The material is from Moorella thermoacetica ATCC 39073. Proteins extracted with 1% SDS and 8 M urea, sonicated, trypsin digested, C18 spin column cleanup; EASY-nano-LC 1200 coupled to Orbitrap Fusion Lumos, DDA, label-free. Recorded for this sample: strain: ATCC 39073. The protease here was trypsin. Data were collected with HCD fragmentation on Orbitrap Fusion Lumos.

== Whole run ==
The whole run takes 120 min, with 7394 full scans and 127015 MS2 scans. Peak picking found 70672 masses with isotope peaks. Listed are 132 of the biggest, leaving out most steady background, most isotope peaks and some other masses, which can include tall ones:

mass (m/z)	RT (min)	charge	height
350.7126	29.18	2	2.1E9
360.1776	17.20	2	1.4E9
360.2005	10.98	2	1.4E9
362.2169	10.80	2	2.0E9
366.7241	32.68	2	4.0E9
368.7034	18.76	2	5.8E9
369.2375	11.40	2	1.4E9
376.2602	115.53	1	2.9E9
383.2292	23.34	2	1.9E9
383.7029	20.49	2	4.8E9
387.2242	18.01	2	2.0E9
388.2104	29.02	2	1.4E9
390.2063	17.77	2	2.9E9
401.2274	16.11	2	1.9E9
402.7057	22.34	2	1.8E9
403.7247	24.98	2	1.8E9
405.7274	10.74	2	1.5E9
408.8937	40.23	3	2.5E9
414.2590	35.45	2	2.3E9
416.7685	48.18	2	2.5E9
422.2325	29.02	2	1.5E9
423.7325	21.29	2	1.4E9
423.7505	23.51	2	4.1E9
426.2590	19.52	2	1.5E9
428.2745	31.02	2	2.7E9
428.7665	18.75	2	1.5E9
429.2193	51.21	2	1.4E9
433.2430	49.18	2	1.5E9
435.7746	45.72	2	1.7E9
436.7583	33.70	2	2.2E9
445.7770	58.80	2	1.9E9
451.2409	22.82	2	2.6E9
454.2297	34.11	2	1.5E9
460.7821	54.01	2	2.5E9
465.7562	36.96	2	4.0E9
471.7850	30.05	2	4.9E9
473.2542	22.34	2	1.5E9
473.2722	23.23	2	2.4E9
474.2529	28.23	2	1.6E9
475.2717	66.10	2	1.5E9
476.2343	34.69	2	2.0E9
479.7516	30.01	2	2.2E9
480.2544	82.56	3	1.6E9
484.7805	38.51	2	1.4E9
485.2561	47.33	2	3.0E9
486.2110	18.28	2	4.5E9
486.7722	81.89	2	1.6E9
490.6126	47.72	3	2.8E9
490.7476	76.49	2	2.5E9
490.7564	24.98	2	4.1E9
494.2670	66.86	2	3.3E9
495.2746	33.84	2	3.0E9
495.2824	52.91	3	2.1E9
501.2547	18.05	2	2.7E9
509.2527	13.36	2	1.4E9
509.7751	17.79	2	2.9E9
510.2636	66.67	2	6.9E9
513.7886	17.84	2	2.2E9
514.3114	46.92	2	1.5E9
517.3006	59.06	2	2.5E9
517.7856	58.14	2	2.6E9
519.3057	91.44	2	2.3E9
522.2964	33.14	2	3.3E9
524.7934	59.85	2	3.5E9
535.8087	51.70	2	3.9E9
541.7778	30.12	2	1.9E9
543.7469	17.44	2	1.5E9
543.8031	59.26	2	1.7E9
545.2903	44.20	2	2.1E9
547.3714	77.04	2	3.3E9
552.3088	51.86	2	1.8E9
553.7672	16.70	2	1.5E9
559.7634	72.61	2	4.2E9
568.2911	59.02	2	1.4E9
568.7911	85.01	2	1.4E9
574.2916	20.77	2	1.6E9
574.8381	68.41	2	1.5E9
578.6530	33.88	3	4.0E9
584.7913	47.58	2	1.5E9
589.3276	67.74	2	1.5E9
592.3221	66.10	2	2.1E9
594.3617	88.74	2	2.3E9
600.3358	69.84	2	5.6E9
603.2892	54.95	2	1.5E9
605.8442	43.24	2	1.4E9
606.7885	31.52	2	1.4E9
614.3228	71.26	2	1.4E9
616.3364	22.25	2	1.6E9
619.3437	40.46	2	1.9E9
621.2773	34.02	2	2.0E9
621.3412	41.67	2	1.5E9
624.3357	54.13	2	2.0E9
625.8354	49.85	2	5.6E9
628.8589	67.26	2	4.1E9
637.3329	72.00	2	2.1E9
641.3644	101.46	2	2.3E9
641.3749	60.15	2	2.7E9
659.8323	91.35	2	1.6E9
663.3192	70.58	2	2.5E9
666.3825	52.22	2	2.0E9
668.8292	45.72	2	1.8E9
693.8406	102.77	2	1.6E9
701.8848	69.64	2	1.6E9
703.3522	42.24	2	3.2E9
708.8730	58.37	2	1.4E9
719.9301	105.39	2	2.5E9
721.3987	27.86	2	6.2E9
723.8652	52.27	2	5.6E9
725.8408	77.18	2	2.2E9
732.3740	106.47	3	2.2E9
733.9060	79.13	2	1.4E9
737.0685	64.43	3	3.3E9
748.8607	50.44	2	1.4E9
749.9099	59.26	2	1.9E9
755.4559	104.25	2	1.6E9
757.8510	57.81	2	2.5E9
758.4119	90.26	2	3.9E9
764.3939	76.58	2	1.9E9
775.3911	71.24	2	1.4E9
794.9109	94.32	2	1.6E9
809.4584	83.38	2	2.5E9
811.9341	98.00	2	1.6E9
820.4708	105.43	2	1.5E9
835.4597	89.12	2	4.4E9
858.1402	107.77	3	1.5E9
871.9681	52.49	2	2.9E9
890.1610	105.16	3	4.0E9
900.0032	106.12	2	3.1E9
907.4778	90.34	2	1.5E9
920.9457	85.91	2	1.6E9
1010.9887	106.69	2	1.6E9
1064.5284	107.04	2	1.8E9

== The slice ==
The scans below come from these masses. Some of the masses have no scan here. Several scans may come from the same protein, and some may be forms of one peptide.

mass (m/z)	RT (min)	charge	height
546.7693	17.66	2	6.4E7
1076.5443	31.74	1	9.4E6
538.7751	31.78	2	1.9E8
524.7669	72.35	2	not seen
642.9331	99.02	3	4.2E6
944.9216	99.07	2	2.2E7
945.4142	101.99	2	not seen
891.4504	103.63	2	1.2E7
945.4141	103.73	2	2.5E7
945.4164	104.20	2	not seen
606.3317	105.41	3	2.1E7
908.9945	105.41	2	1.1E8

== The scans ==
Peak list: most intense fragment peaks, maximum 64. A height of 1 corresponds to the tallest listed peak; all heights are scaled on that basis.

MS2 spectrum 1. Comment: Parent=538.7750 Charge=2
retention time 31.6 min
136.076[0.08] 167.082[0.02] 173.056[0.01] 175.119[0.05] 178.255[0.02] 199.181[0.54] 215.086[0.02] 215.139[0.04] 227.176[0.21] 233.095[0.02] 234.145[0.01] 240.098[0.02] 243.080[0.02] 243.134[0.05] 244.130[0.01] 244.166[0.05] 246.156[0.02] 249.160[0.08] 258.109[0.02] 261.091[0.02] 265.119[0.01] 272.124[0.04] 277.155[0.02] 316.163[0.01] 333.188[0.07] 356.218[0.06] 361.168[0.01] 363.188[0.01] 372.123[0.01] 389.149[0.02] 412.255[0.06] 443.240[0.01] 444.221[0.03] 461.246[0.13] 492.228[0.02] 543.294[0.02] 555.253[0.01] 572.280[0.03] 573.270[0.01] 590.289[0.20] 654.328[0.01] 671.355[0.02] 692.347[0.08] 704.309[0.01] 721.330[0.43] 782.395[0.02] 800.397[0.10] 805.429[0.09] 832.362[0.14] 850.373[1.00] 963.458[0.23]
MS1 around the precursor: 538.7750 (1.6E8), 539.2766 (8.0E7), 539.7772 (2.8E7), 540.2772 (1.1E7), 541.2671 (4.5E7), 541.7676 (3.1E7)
Match: LLEMEQSAR
Reliability: 0.99
Other contenders: none
Peak identities: 175.119 -> y1, 246.156 -> y2, 333.188 -> y3, 461.246 -> y4, 590.289 -> y5, 721.330 -> y6, 361.168 -> y6^2+, 850.373 -> y7, 963.458 -> y8, 227.176 -> b2, 356.218 -> b3, 316.163 -> y3-NH3, 443.240 -> y4-H2O, 444.221 -> y4-NH3, 572.280 -> y5-H2O, 704.309 -> y6-NH3, 832.362 -> y7-H2O, 199.181 -> a2, 215.139 -> int(LE-CO), 233.095 -> int(EM-CO), 240.098 -> int(EQ-H2O), 243.080 -> int(EM-H2O), 243.134 -> int(LE), 258.109 -> int(EQ), 261.091 -> int(EM), 389.149 -> int(MEQ)

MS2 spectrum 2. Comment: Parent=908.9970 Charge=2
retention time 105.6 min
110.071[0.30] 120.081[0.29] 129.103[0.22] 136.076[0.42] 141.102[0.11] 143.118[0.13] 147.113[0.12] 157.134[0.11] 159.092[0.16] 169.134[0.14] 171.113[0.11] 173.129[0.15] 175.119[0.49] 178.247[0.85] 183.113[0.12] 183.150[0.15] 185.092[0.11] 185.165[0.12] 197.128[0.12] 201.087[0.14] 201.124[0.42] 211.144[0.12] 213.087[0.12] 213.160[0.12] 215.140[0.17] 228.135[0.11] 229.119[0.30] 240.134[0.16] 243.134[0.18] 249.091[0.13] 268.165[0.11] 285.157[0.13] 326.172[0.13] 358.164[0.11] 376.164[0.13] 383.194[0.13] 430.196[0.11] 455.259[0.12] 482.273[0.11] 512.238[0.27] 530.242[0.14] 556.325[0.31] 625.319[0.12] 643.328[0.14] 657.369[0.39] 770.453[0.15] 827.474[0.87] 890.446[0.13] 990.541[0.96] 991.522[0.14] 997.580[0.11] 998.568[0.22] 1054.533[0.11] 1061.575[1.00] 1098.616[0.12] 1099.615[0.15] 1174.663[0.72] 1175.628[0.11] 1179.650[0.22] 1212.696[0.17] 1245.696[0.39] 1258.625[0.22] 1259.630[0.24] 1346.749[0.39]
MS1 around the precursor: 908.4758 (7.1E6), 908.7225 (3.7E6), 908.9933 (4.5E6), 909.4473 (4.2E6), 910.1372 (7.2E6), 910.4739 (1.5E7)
Match: IDLETALAYGITGPNLR
Reliability: 0.98
Other contenders: none
Peak identities: 175.119 -> y1, 556.325 -> y5, 657.369 -> y6, 770.453 -> y7, 827.474 -> y8, 990.541 -> y9, 1061.575 -> y10, 1174.663 -> y11, 1245.696 -> y12, 1346.749 -> y13, 229.119 -> b2, 643.328 -> b6, 482.273 -> y4-NH3, 625.319 -> b6-H2O, 201.124 -> a2, 143.118 -> int(GI-CO), 171.113 -> int(GI), 197.128 -> int(IT-H2O), 215.140 -> int(IT), 228.135 -> int(NL), 243.134 -> int(LE), 358.164 -> int(DLE), 136.076 -> immonium Y

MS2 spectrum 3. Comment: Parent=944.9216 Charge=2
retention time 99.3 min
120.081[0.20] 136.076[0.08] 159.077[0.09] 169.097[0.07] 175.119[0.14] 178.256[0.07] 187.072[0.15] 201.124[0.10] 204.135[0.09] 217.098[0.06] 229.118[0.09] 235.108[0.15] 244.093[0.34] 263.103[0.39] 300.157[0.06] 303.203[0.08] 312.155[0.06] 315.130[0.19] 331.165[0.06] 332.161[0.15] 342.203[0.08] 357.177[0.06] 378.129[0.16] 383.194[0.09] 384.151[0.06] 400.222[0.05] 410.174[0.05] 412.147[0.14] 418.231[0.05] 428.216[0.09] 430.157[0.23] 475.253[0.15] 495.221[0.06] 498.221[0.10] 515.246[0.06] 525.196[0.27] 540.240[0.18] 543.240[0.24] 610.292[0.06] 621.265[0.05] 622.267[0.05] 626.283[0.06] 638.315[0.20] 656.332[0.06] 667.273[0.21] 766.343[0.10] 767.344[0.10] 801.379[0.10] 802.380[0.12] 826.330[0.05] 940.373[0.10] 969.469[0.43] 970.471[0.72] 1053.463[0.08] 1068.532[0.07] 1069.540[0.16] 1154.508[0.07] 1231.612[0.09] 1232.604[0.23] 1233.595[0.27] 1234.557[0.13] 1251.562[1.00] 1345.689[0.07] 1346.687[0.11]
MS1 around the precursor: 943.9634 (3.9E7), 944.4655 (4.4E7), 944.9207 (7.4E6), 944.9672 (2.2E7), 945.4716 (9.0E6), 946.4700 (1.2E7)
Match: FDFDIPTLNNGDSYDR
Reliability: 0.99
Other contenders: none
Peak identities: 175.119 -> y1, 540.240 -> y4, 826.330 -> y7, 940.373 -> y8, 1053.463 -> y9, 1154.508 -> y10, 1251.562 -> y11, 626.283 -> y11^2+, 263.103 -> b2, 410.174 -> b3, 525.196 -> b4, 1234.557 -> b11, 235.108 -> a2, 378.129 -> int(DFD), 120.081 -> immonium F, 136.076 -> immonium Y
Probable co-eluting peptide: DAGADLIYVPAYYGDVGK, charge 2, m/z 943.96; its peaks: 187.072 -> b2, 204.135 -> y2, 244.093 -> b3, 303.203 -> y3, 315.130 -> b4, 418.231 -> y4, 430.157 -> b5, 475.253 -> y5, 543.240 -> b6, 638.315 -> y6, 801.379 -> y7, 969.469 -> y9, 1068.532 -> y10

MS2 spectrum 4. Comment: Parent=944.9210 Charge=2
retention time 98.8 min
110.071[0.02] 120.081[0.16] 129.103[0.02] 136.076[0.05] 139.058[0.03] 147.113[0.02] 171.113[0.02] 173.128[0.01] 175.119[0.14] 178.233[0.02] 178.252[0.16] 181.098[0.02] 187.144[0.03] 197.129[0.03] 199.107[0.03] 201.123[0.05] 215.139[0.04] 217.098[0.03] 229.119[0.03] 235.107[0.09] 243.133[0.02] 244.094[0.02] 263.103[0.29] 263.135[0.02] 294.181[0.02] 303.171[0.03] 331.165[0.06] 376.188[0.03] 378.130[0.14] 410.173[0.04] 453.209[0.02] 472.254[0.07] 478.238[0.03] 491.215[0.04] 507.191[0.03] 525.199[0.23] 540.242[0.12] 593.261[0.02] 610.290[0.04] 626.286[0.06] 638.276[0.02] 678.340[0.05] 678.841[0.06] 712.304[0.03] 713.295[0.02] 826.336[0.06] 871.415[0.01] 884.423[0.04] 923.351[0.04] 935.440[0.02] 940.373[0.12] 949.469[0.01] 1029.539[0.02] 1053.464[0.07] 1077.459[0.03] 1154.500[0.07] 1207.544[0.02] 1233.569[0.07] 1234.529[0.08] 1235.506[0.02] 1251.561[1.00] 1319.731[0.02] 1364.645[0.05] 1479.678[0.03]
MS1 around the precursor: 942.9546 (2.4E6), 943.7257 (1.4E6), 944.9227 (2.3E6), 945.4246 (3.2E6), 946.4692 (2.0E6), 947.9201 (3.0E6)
Same precursor as scan 3. The peaks in common include scan 3's y1, y4, y7, y8, y9, y10, y11 and y11^2+.
Match: FDFDIPTLNNGDSYDR
Reliability: 0.99
Other contenders: none
Peak identities: 175.119 -> y1, 453.209 -> y3, 540.242 -> y4, 826.336 -> y7, 940.373 -> y8, 1053.464 -> y9, 1154.500 -> y10, 1251.561 -> y11, 626.286 -> y11^2+, 1364.645 -> y12, 1479.678 -> y13, 263.103 -> b2, 410.173 -> b3, 525.199 -> b4, 638.276 -> b5, 949.469 -> b8, 923.351 -> y8-NH3, 1234.529 -> y11-NH3, 507.191 -> b4-H2O, 235.107 -> a2, 610.290 -> a5, 171.113 -> int(PT-CO), 181.098 -> int(PT-H2O), 187.144 -> int(TL-CO), 197.129 -> int(TL-H2O), 199.107 -> int(PT), 201.123 -> int(DI-CO), 215.139 -> int(TL), 229.119 -> int(DI), 376.188 -> int(FDI), 378.130 -> int(DFD), 491.215 -> int(DFDI), 120.081 -> immonium F, 136.076 -> immonium Y

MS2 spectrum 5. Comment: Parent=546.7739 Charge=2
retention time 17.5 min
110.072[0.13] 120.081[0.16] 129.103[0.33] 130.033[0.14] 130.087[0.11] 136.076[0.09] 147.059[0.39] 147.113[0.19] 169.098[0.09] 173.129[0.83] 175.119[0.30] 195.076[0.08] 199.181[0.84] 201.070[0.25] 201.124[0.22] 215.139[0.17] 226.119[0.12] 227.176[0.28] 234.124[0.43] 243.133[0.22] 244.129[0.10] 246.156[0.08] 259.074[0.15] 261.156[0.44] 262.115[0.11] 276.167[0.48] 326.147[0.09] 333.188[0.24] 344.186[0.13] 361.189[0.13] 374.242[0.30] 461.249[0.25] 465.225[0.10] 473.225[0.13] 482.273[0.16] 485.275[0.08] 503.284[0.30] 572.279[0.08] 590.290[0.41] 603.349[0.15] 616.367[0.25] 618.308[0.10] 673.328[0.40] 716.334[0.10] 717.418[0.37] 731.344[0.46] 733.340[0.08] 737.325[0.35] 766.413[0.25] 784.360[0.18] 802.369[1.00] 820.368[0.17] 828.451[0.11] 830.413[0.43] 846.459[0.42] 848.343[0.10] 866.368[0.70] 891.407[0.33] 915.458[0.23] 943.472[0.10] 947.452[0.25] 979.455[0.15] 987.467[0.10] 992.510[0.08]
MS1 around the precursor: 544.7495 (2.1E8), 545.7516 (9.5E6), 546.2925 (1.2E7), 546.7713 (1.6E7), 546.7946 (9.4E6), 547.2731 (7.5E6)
Compared with scan 1, the neutral mass is about 16.00 Da heavier. Recurring here: that scan's b2, y1, y2, y3, y4 and y5. Shifted by that mass: scan 1's y6 to 737.325, y7 to 866.368, y8 to 979.455.
Match: LLEM[Oxidation]EQSAR
Reliability: 0.99
Other contenders: none
Peak identities: 175.119 -> y1, 246.156 -> y2, 333.188 -> y3, 461.249 -> y4, 590.290 -> y5, 737.325 -> y6, 866.368 -> y7, 979.455 -> y8, 227.176 -> b2, 572.279 -> y5-H2O, 673.328 -> y6-CH4SO, 802.369 -> y7-CH4SO, 915.458 -> y8-CH4SO, 199.181 -> a2

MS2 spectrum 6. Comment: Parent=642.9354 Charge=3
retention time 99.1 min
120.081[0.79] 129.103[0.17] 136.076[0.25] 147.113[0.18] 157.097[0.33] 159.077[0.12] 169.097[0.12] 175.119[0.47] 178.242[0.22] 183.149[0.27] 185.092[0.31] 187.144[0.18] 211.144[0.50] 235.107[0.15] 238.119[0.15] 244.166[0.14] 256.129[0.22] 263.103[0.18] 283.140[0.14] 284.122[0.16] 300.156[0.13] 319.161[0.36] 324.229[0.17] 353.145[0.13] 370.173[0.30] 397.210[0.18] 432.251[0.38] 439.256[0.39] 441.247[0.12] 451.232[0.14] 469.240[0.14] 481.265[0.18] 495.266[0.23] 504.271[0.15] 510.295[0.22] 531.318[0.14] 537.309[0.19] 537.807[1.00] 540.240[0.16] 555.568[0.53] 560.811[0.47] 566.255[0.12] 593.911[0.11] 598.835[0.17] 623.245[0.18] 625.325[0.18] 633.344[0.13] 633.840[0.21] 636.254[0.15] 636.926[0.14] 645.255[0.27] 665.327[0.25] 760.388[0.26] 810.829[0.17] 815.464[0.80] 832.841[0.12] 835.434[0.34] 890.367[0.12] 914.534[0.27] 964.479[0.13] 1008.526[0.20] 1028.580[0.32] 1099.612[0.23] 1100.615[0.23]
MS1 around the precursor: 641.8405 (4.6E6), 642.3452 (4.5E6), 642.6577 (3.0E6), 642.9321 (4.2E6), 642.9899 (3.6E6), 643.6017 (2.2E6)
Match: FDFDIPTLNNGDSYDR, carrying a potassium ion in place of a proton (+37.956 Da) at an undetermined site
Reliability: 0.35
Other contenders: none
Peak identities: 175.119 -> y1, 540.240 -> y4, 645.255 -> y11^2+, 832.841 -> y14^2+, 555.568 -> y14^3+, 890.367 -> y15^2+, 593.911 -> y15^3+, 263.103 -> b2, 636.254 -> y11-H2O^2+, 235.107 -> a2, 636.926 -> prec-H2O^3+, 120.081 -> immonium F, 136.076 -> immonium Y

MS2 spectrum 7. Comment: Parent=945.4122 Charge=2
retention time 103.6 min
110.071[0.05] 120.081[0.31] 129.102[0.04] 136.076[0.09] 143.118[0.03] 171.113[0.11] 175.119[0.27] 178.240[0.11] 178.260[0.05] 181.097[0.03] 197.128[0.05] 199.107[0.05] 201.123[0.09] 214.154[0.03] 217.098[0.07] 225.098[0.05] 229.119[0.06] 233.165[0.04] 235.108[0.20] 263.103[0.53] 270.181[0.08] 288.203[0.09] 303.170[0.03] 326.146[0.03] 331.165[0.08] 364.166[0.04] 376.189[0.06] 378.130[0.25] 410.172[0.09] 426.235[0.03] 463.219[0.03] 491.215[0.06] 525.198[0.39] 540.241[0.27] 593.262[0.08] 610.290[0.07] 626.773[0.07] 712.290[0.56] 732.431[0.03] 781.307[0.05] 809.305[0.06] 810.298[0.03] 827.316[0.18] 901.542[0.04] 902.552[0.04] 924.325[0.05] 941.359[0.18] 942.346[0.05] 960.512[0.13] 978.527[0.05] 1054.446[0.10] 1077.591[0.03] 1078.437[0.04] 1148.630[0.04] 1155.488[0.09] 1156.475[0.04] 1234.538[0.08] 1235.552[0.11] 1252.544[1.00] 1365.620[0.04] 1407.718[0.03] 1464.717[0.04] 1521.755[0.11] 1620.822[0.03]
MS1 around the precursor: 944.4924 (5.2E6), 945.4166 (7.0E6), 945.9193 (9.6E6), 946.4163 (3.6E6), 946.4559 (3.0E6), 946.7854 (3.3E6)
Compared with scan 3, this peptide measures about 0.98 Da heavier. Recurring here: that scan's b2, b3, b4, y1 and y4. Moved by the same mass: that scan's b11 to 1235.552, y7 to 827.316, y8 to 941.359, y9 to 1054.446, y10 to 1155.488.
Match: FDFDIPTLNN[Deamidated]GDSYDR
Reliability: 0.99
Other contenders: none
Peak identities: 175.119 -> y1, 540.241 -> y4, 712.290 -> y6, 827.316 -> y7, 941.359 -> y8, 1054.446 -> y9, 1155.488 -> y10, 1252.544 -> y11, 626.773 -> y11^2+, 1365.620 -> y12, 263.103 -> b2, 410.172 -> b3, 525.198 -> b4, 1235.552 -> b11, 809.305 -> y7-H2O, 924.325 -> y8-NH3, 1234.538 -> y11-H2O, 235.108 -> a2, 171.113 -> int(PT-CO), 181.097 -> int(PT-H2O), 199.107 -> int(PT), 201.123 -> int(DI-CO), 229.119 -> int(DI), 376.189 -> int(FDI), 378.130 -> int(DFD), 426.235 -> int(PTLN), 491.215 -> int(DFDI), 120.081 -> immonium F, 136.076 -> immonium Y

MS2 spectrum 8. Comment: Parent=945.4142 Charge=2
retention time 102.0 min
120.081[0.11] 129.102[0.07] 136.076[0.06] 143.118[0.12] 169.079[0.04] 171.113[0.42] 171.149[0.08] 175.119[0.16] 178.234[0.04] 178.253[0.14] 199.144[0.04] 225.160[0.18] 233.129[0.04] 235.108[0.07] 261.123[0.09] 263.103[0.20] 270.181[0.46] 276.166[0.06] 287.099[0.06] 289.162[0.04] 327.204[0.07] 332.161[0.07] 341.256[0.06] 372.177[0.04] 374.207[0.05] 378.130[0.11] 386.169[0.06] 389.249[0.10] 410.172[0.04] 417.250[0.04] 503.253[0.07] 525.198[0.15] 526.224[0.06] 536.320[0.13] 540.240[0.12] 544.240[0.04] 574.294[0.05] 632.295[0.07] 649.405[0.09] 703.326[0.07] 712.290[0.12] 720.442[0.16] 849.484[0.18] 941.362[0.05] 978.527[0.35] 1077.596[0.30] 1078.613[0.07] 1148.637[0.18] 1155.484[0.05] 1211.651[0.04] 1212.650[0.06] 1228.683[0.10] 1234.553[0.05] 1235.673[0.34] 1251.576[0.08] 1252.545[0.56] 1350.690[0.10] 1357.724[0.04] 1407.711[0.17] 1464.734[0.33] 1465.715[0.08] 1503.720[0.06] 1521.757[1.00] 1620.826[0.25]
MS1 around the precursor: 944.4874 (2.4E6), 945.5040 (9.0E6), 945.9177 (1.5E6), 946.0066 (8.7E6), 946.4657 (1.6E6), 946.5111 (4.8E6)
The same precursor as scan 7, but 2 min earlier. The peaks in common include scan 7's b3, b4, y1, y4, y6, y8, y10 and y11.
Match: FDFDIPTLNN[Deamidated]GDSYDR
Reliability: 0.90
Other contenders: FDFDIPTLN[Deamidated]NGDSYDR (0.05)
Too few site-determining ions to place the modification firmly.
Peak identities, assuming the first: 175.119 -> y1, 540.240 -> y4, 712.290 -> y6, 941.362 -> y8, 1155.484 -> y10, 1252.545 -> y11, 263.103 -> b2, 410.172 -> b3, 525.198 -> b4, 235.108 -> a2, 287.099 -> int(NN[Deamidated]G), 378.130 -> int(DFD), 120.081 -> immonium F, 136.076 -> immonium Y

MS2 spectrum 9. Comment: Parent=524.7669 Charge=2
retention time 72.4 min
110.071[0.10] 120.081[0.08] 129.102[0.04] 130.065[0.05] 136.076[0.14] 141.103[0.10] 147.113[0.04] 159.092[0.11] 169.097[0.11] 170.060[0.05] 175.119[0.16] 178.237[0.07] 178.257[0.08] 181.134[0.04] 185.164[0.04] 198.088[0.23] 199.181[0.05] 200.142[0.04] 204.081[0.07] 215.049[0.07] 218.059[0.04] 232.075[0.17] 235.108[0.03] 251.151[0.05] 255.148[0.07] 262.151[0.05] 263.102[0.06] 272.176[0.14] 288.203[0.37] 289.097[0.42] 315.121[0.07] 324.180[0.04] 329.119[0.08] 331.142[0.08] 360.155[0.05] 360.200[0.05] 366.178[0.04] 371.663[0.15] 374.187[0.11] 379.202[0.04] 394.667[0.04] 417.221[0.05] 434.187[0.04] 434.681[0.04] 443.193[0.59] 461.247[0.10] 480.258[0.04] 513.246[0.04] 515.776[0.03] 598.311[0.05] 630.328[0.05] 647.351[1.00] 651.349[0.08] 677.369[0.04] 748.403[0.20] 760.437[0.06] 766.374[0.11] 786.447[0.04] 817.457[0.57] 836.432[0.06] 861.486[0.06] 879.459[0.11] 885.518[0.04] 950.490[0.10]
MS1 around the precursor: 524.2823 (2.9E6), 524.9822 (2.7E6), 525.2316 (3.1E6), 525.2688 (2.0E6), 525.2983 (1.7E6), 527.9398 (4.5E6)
Match: AC[Carbamidomethyl]GLPFDLR
Reliability: 0.99
Other contenders: none
Peak identities: 175.119 -> y1, 288.203 -> y2, 647.351 -> y5, 324.180 -> y5^2+, 760.437 -> y6, 817.457 -> y7, 232.075 -> b2, 289.097 -> b3, 630.328 -> y5-NH3, 204.081 -> a2, 218.059 -> int(C[Carbamidomethyl]G), 235.108 -> int(FD-CO), 263.102 -> int(FD), 331.142 -> int(C[Carbamidomethyl]GL), 360.155 -> int(PFD), 120.081 -> immonium F
Probable co-eluting peptide: WLAGAGITMK, charge 2, m/z 524.29; its peaks: 147.113 -> y1, 379.202 -> y3, 677.369 -> y7, 748.403 -> y8, 861.486 -> y9

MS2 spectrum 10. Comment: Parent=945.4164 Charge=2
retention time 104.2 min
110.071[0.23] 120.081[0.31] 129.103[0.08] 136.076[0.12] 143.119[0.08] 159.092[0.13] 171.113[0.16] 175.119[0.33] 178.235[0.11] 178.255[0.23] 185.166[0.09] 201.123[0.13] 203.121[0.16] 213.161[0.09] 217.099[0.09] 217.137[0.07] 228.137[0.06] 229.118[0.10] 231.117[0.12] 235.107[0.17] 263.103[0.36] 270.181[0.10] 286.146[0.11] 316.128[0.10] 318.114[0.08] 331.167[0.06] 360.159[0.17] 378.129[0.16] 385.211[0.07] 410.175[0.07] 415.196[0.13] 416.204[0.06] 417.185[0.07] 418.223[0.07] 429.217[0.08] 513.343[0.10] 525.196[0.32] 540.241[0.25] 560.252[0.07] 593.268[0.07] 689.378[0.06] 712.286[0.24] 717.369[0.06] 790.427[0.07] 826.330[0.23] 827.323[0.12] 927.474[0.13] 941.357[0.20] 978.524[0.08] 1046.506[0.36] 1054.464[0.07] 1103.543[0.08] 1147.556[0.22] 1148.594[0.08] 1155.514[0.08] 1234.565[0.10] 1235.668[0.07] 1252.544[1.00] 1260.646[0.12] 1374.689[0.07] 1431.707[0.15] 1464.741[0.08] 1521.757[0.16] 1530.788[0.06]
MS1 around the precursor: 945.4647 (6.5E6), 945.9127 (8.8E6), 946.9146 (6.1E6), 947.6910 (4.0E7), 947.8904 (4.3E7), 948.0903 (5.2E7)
Same precursor as scan 8, but 2 min later. Recurring here: scan 8's b2, b3, b4, y1, y4, y6, y8 and y11.
Match: FDFDIPTLNN[Deamidated]GDSYDR
Reliability: 0.65
Other contenders: FDFDIPTLN[Deamidated]NGDSYDR (0.35)
Too few site-determining ions to place the modification firmly.
Peak identities, assuming the first: 175.119 -> y1, 540.241 -> y4, 712.286 -> y6, 827.323 -> y7, 941.357 -> y8, 1054.464 -> y9, 1155.514 -> y10, 1252.544 -> y11, 263.103 -> b2, 410.175 -> b3, 525.196 -> b4, 235.107 -> a2, 378.129 -> int(DFD), 120.081 -> immonium F, 136.076 -> immonium Y

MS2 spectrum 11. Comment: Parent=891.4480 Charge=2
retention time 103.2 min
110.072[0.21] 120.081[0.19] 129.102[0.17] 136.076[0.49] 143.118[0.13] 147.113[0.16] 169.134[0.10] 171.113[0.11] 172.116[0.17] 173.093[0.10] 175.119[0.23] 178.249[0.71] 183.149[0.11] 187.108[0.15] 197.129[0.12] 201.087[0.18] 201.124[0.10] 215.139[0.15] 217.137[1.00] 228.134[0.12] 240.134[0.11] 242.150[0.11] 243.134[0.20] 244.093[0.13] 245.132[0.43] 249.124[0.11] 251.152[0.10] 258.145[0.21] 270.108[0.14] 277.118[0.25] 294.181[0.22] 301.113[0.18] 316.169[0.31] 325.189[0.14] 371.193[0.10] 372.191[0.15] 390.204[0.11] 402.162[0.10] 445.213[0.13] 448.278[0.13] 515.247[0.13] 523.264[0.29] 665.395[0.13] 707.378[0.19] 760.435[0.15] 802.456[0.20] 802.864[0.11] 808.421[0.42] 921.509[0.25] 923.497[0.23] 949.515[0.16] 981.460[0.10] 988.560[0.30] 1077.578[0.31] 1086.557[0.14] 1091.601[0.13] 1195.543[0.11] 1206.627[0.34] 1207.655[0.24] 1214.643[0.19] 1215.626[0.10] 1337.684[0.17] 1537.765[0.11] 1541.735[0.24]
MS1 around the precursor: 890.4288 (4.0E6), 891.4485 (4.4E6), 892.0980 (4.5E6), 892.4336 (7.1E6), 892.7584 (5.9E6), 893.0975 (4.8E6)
Match: MIAEMN[Deamidated]GLITGNEIFK
Reliability: 0.99
Other contenders: none
Peak identities: 147.113 -> y1, 294.181 -> y2, 707.378 -> y6, 808.421 -> y7, 921.509 -> y8, 1091.601 -> y10, 1206.627 -> y11, 1337.684 -> y12, 1537.765 -> y14, 245.132 -> b2, 316.169 -> b3, 445.213 -> b4, 129.102 -> y1-H2O, 217.137 -> a2, 301.113 -> int(GNE), 372.191 -> int(EIF-H2O), 390.204 -> int(EIF), 402.162 -> int(TGNE), 120.081 -> immonium F

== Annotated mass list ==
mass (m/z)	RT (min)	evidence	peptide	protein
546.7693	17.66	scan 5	LLEM[Oxidation]EQSAR	nuoD
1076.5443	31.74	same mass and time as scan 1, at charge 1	LLEMEQSAR	nuoD
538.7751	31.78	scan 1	LLEMEQSAR	nuoD
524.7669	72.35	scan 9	AC[Carbamidomethyl]GLPFDLR	nuoD
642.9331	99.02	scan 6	FDFDIPTLNNGDSYDR + a potassium ion in place of a proton (+37.956 Da) (site open) (only a guess)	nuoD, if the peptide is right
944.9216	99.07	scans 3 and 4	FDFDIPTLNNGDSYDR	nuoD
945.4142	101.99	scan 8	FDFDIPTLNN[Deamidated]GDSYDR (site uncertain)	nuoD
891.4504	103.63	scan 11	MIAEMN[Deamidated]GLITGNEIFK	nuoD
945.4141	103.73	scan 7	FDFDIPTLNN[Deamidated]GDSYDR	nuoD
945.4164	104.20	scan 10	FDFDIPTLNN[Deamidated]GDSYDR (site uncertain)	nuoD
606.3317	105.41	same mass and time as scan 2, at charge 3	IDLETALAYGITGPNLR	nuoD
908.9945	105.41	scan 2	IDLETALAYGITGPNLR	nuoD

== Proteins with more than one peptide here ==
- Scans 1, 2, 3, 4, 5, 7, 8, 9, 10 and 11: 5 peptides of NADH-quinone oxidoreductase subunit D (nuoD, Q2RJU4). These scans cover residues 187-202, 211-236, 247-262 and 267-275 of its 371 residues. Scan 6 may belong here too.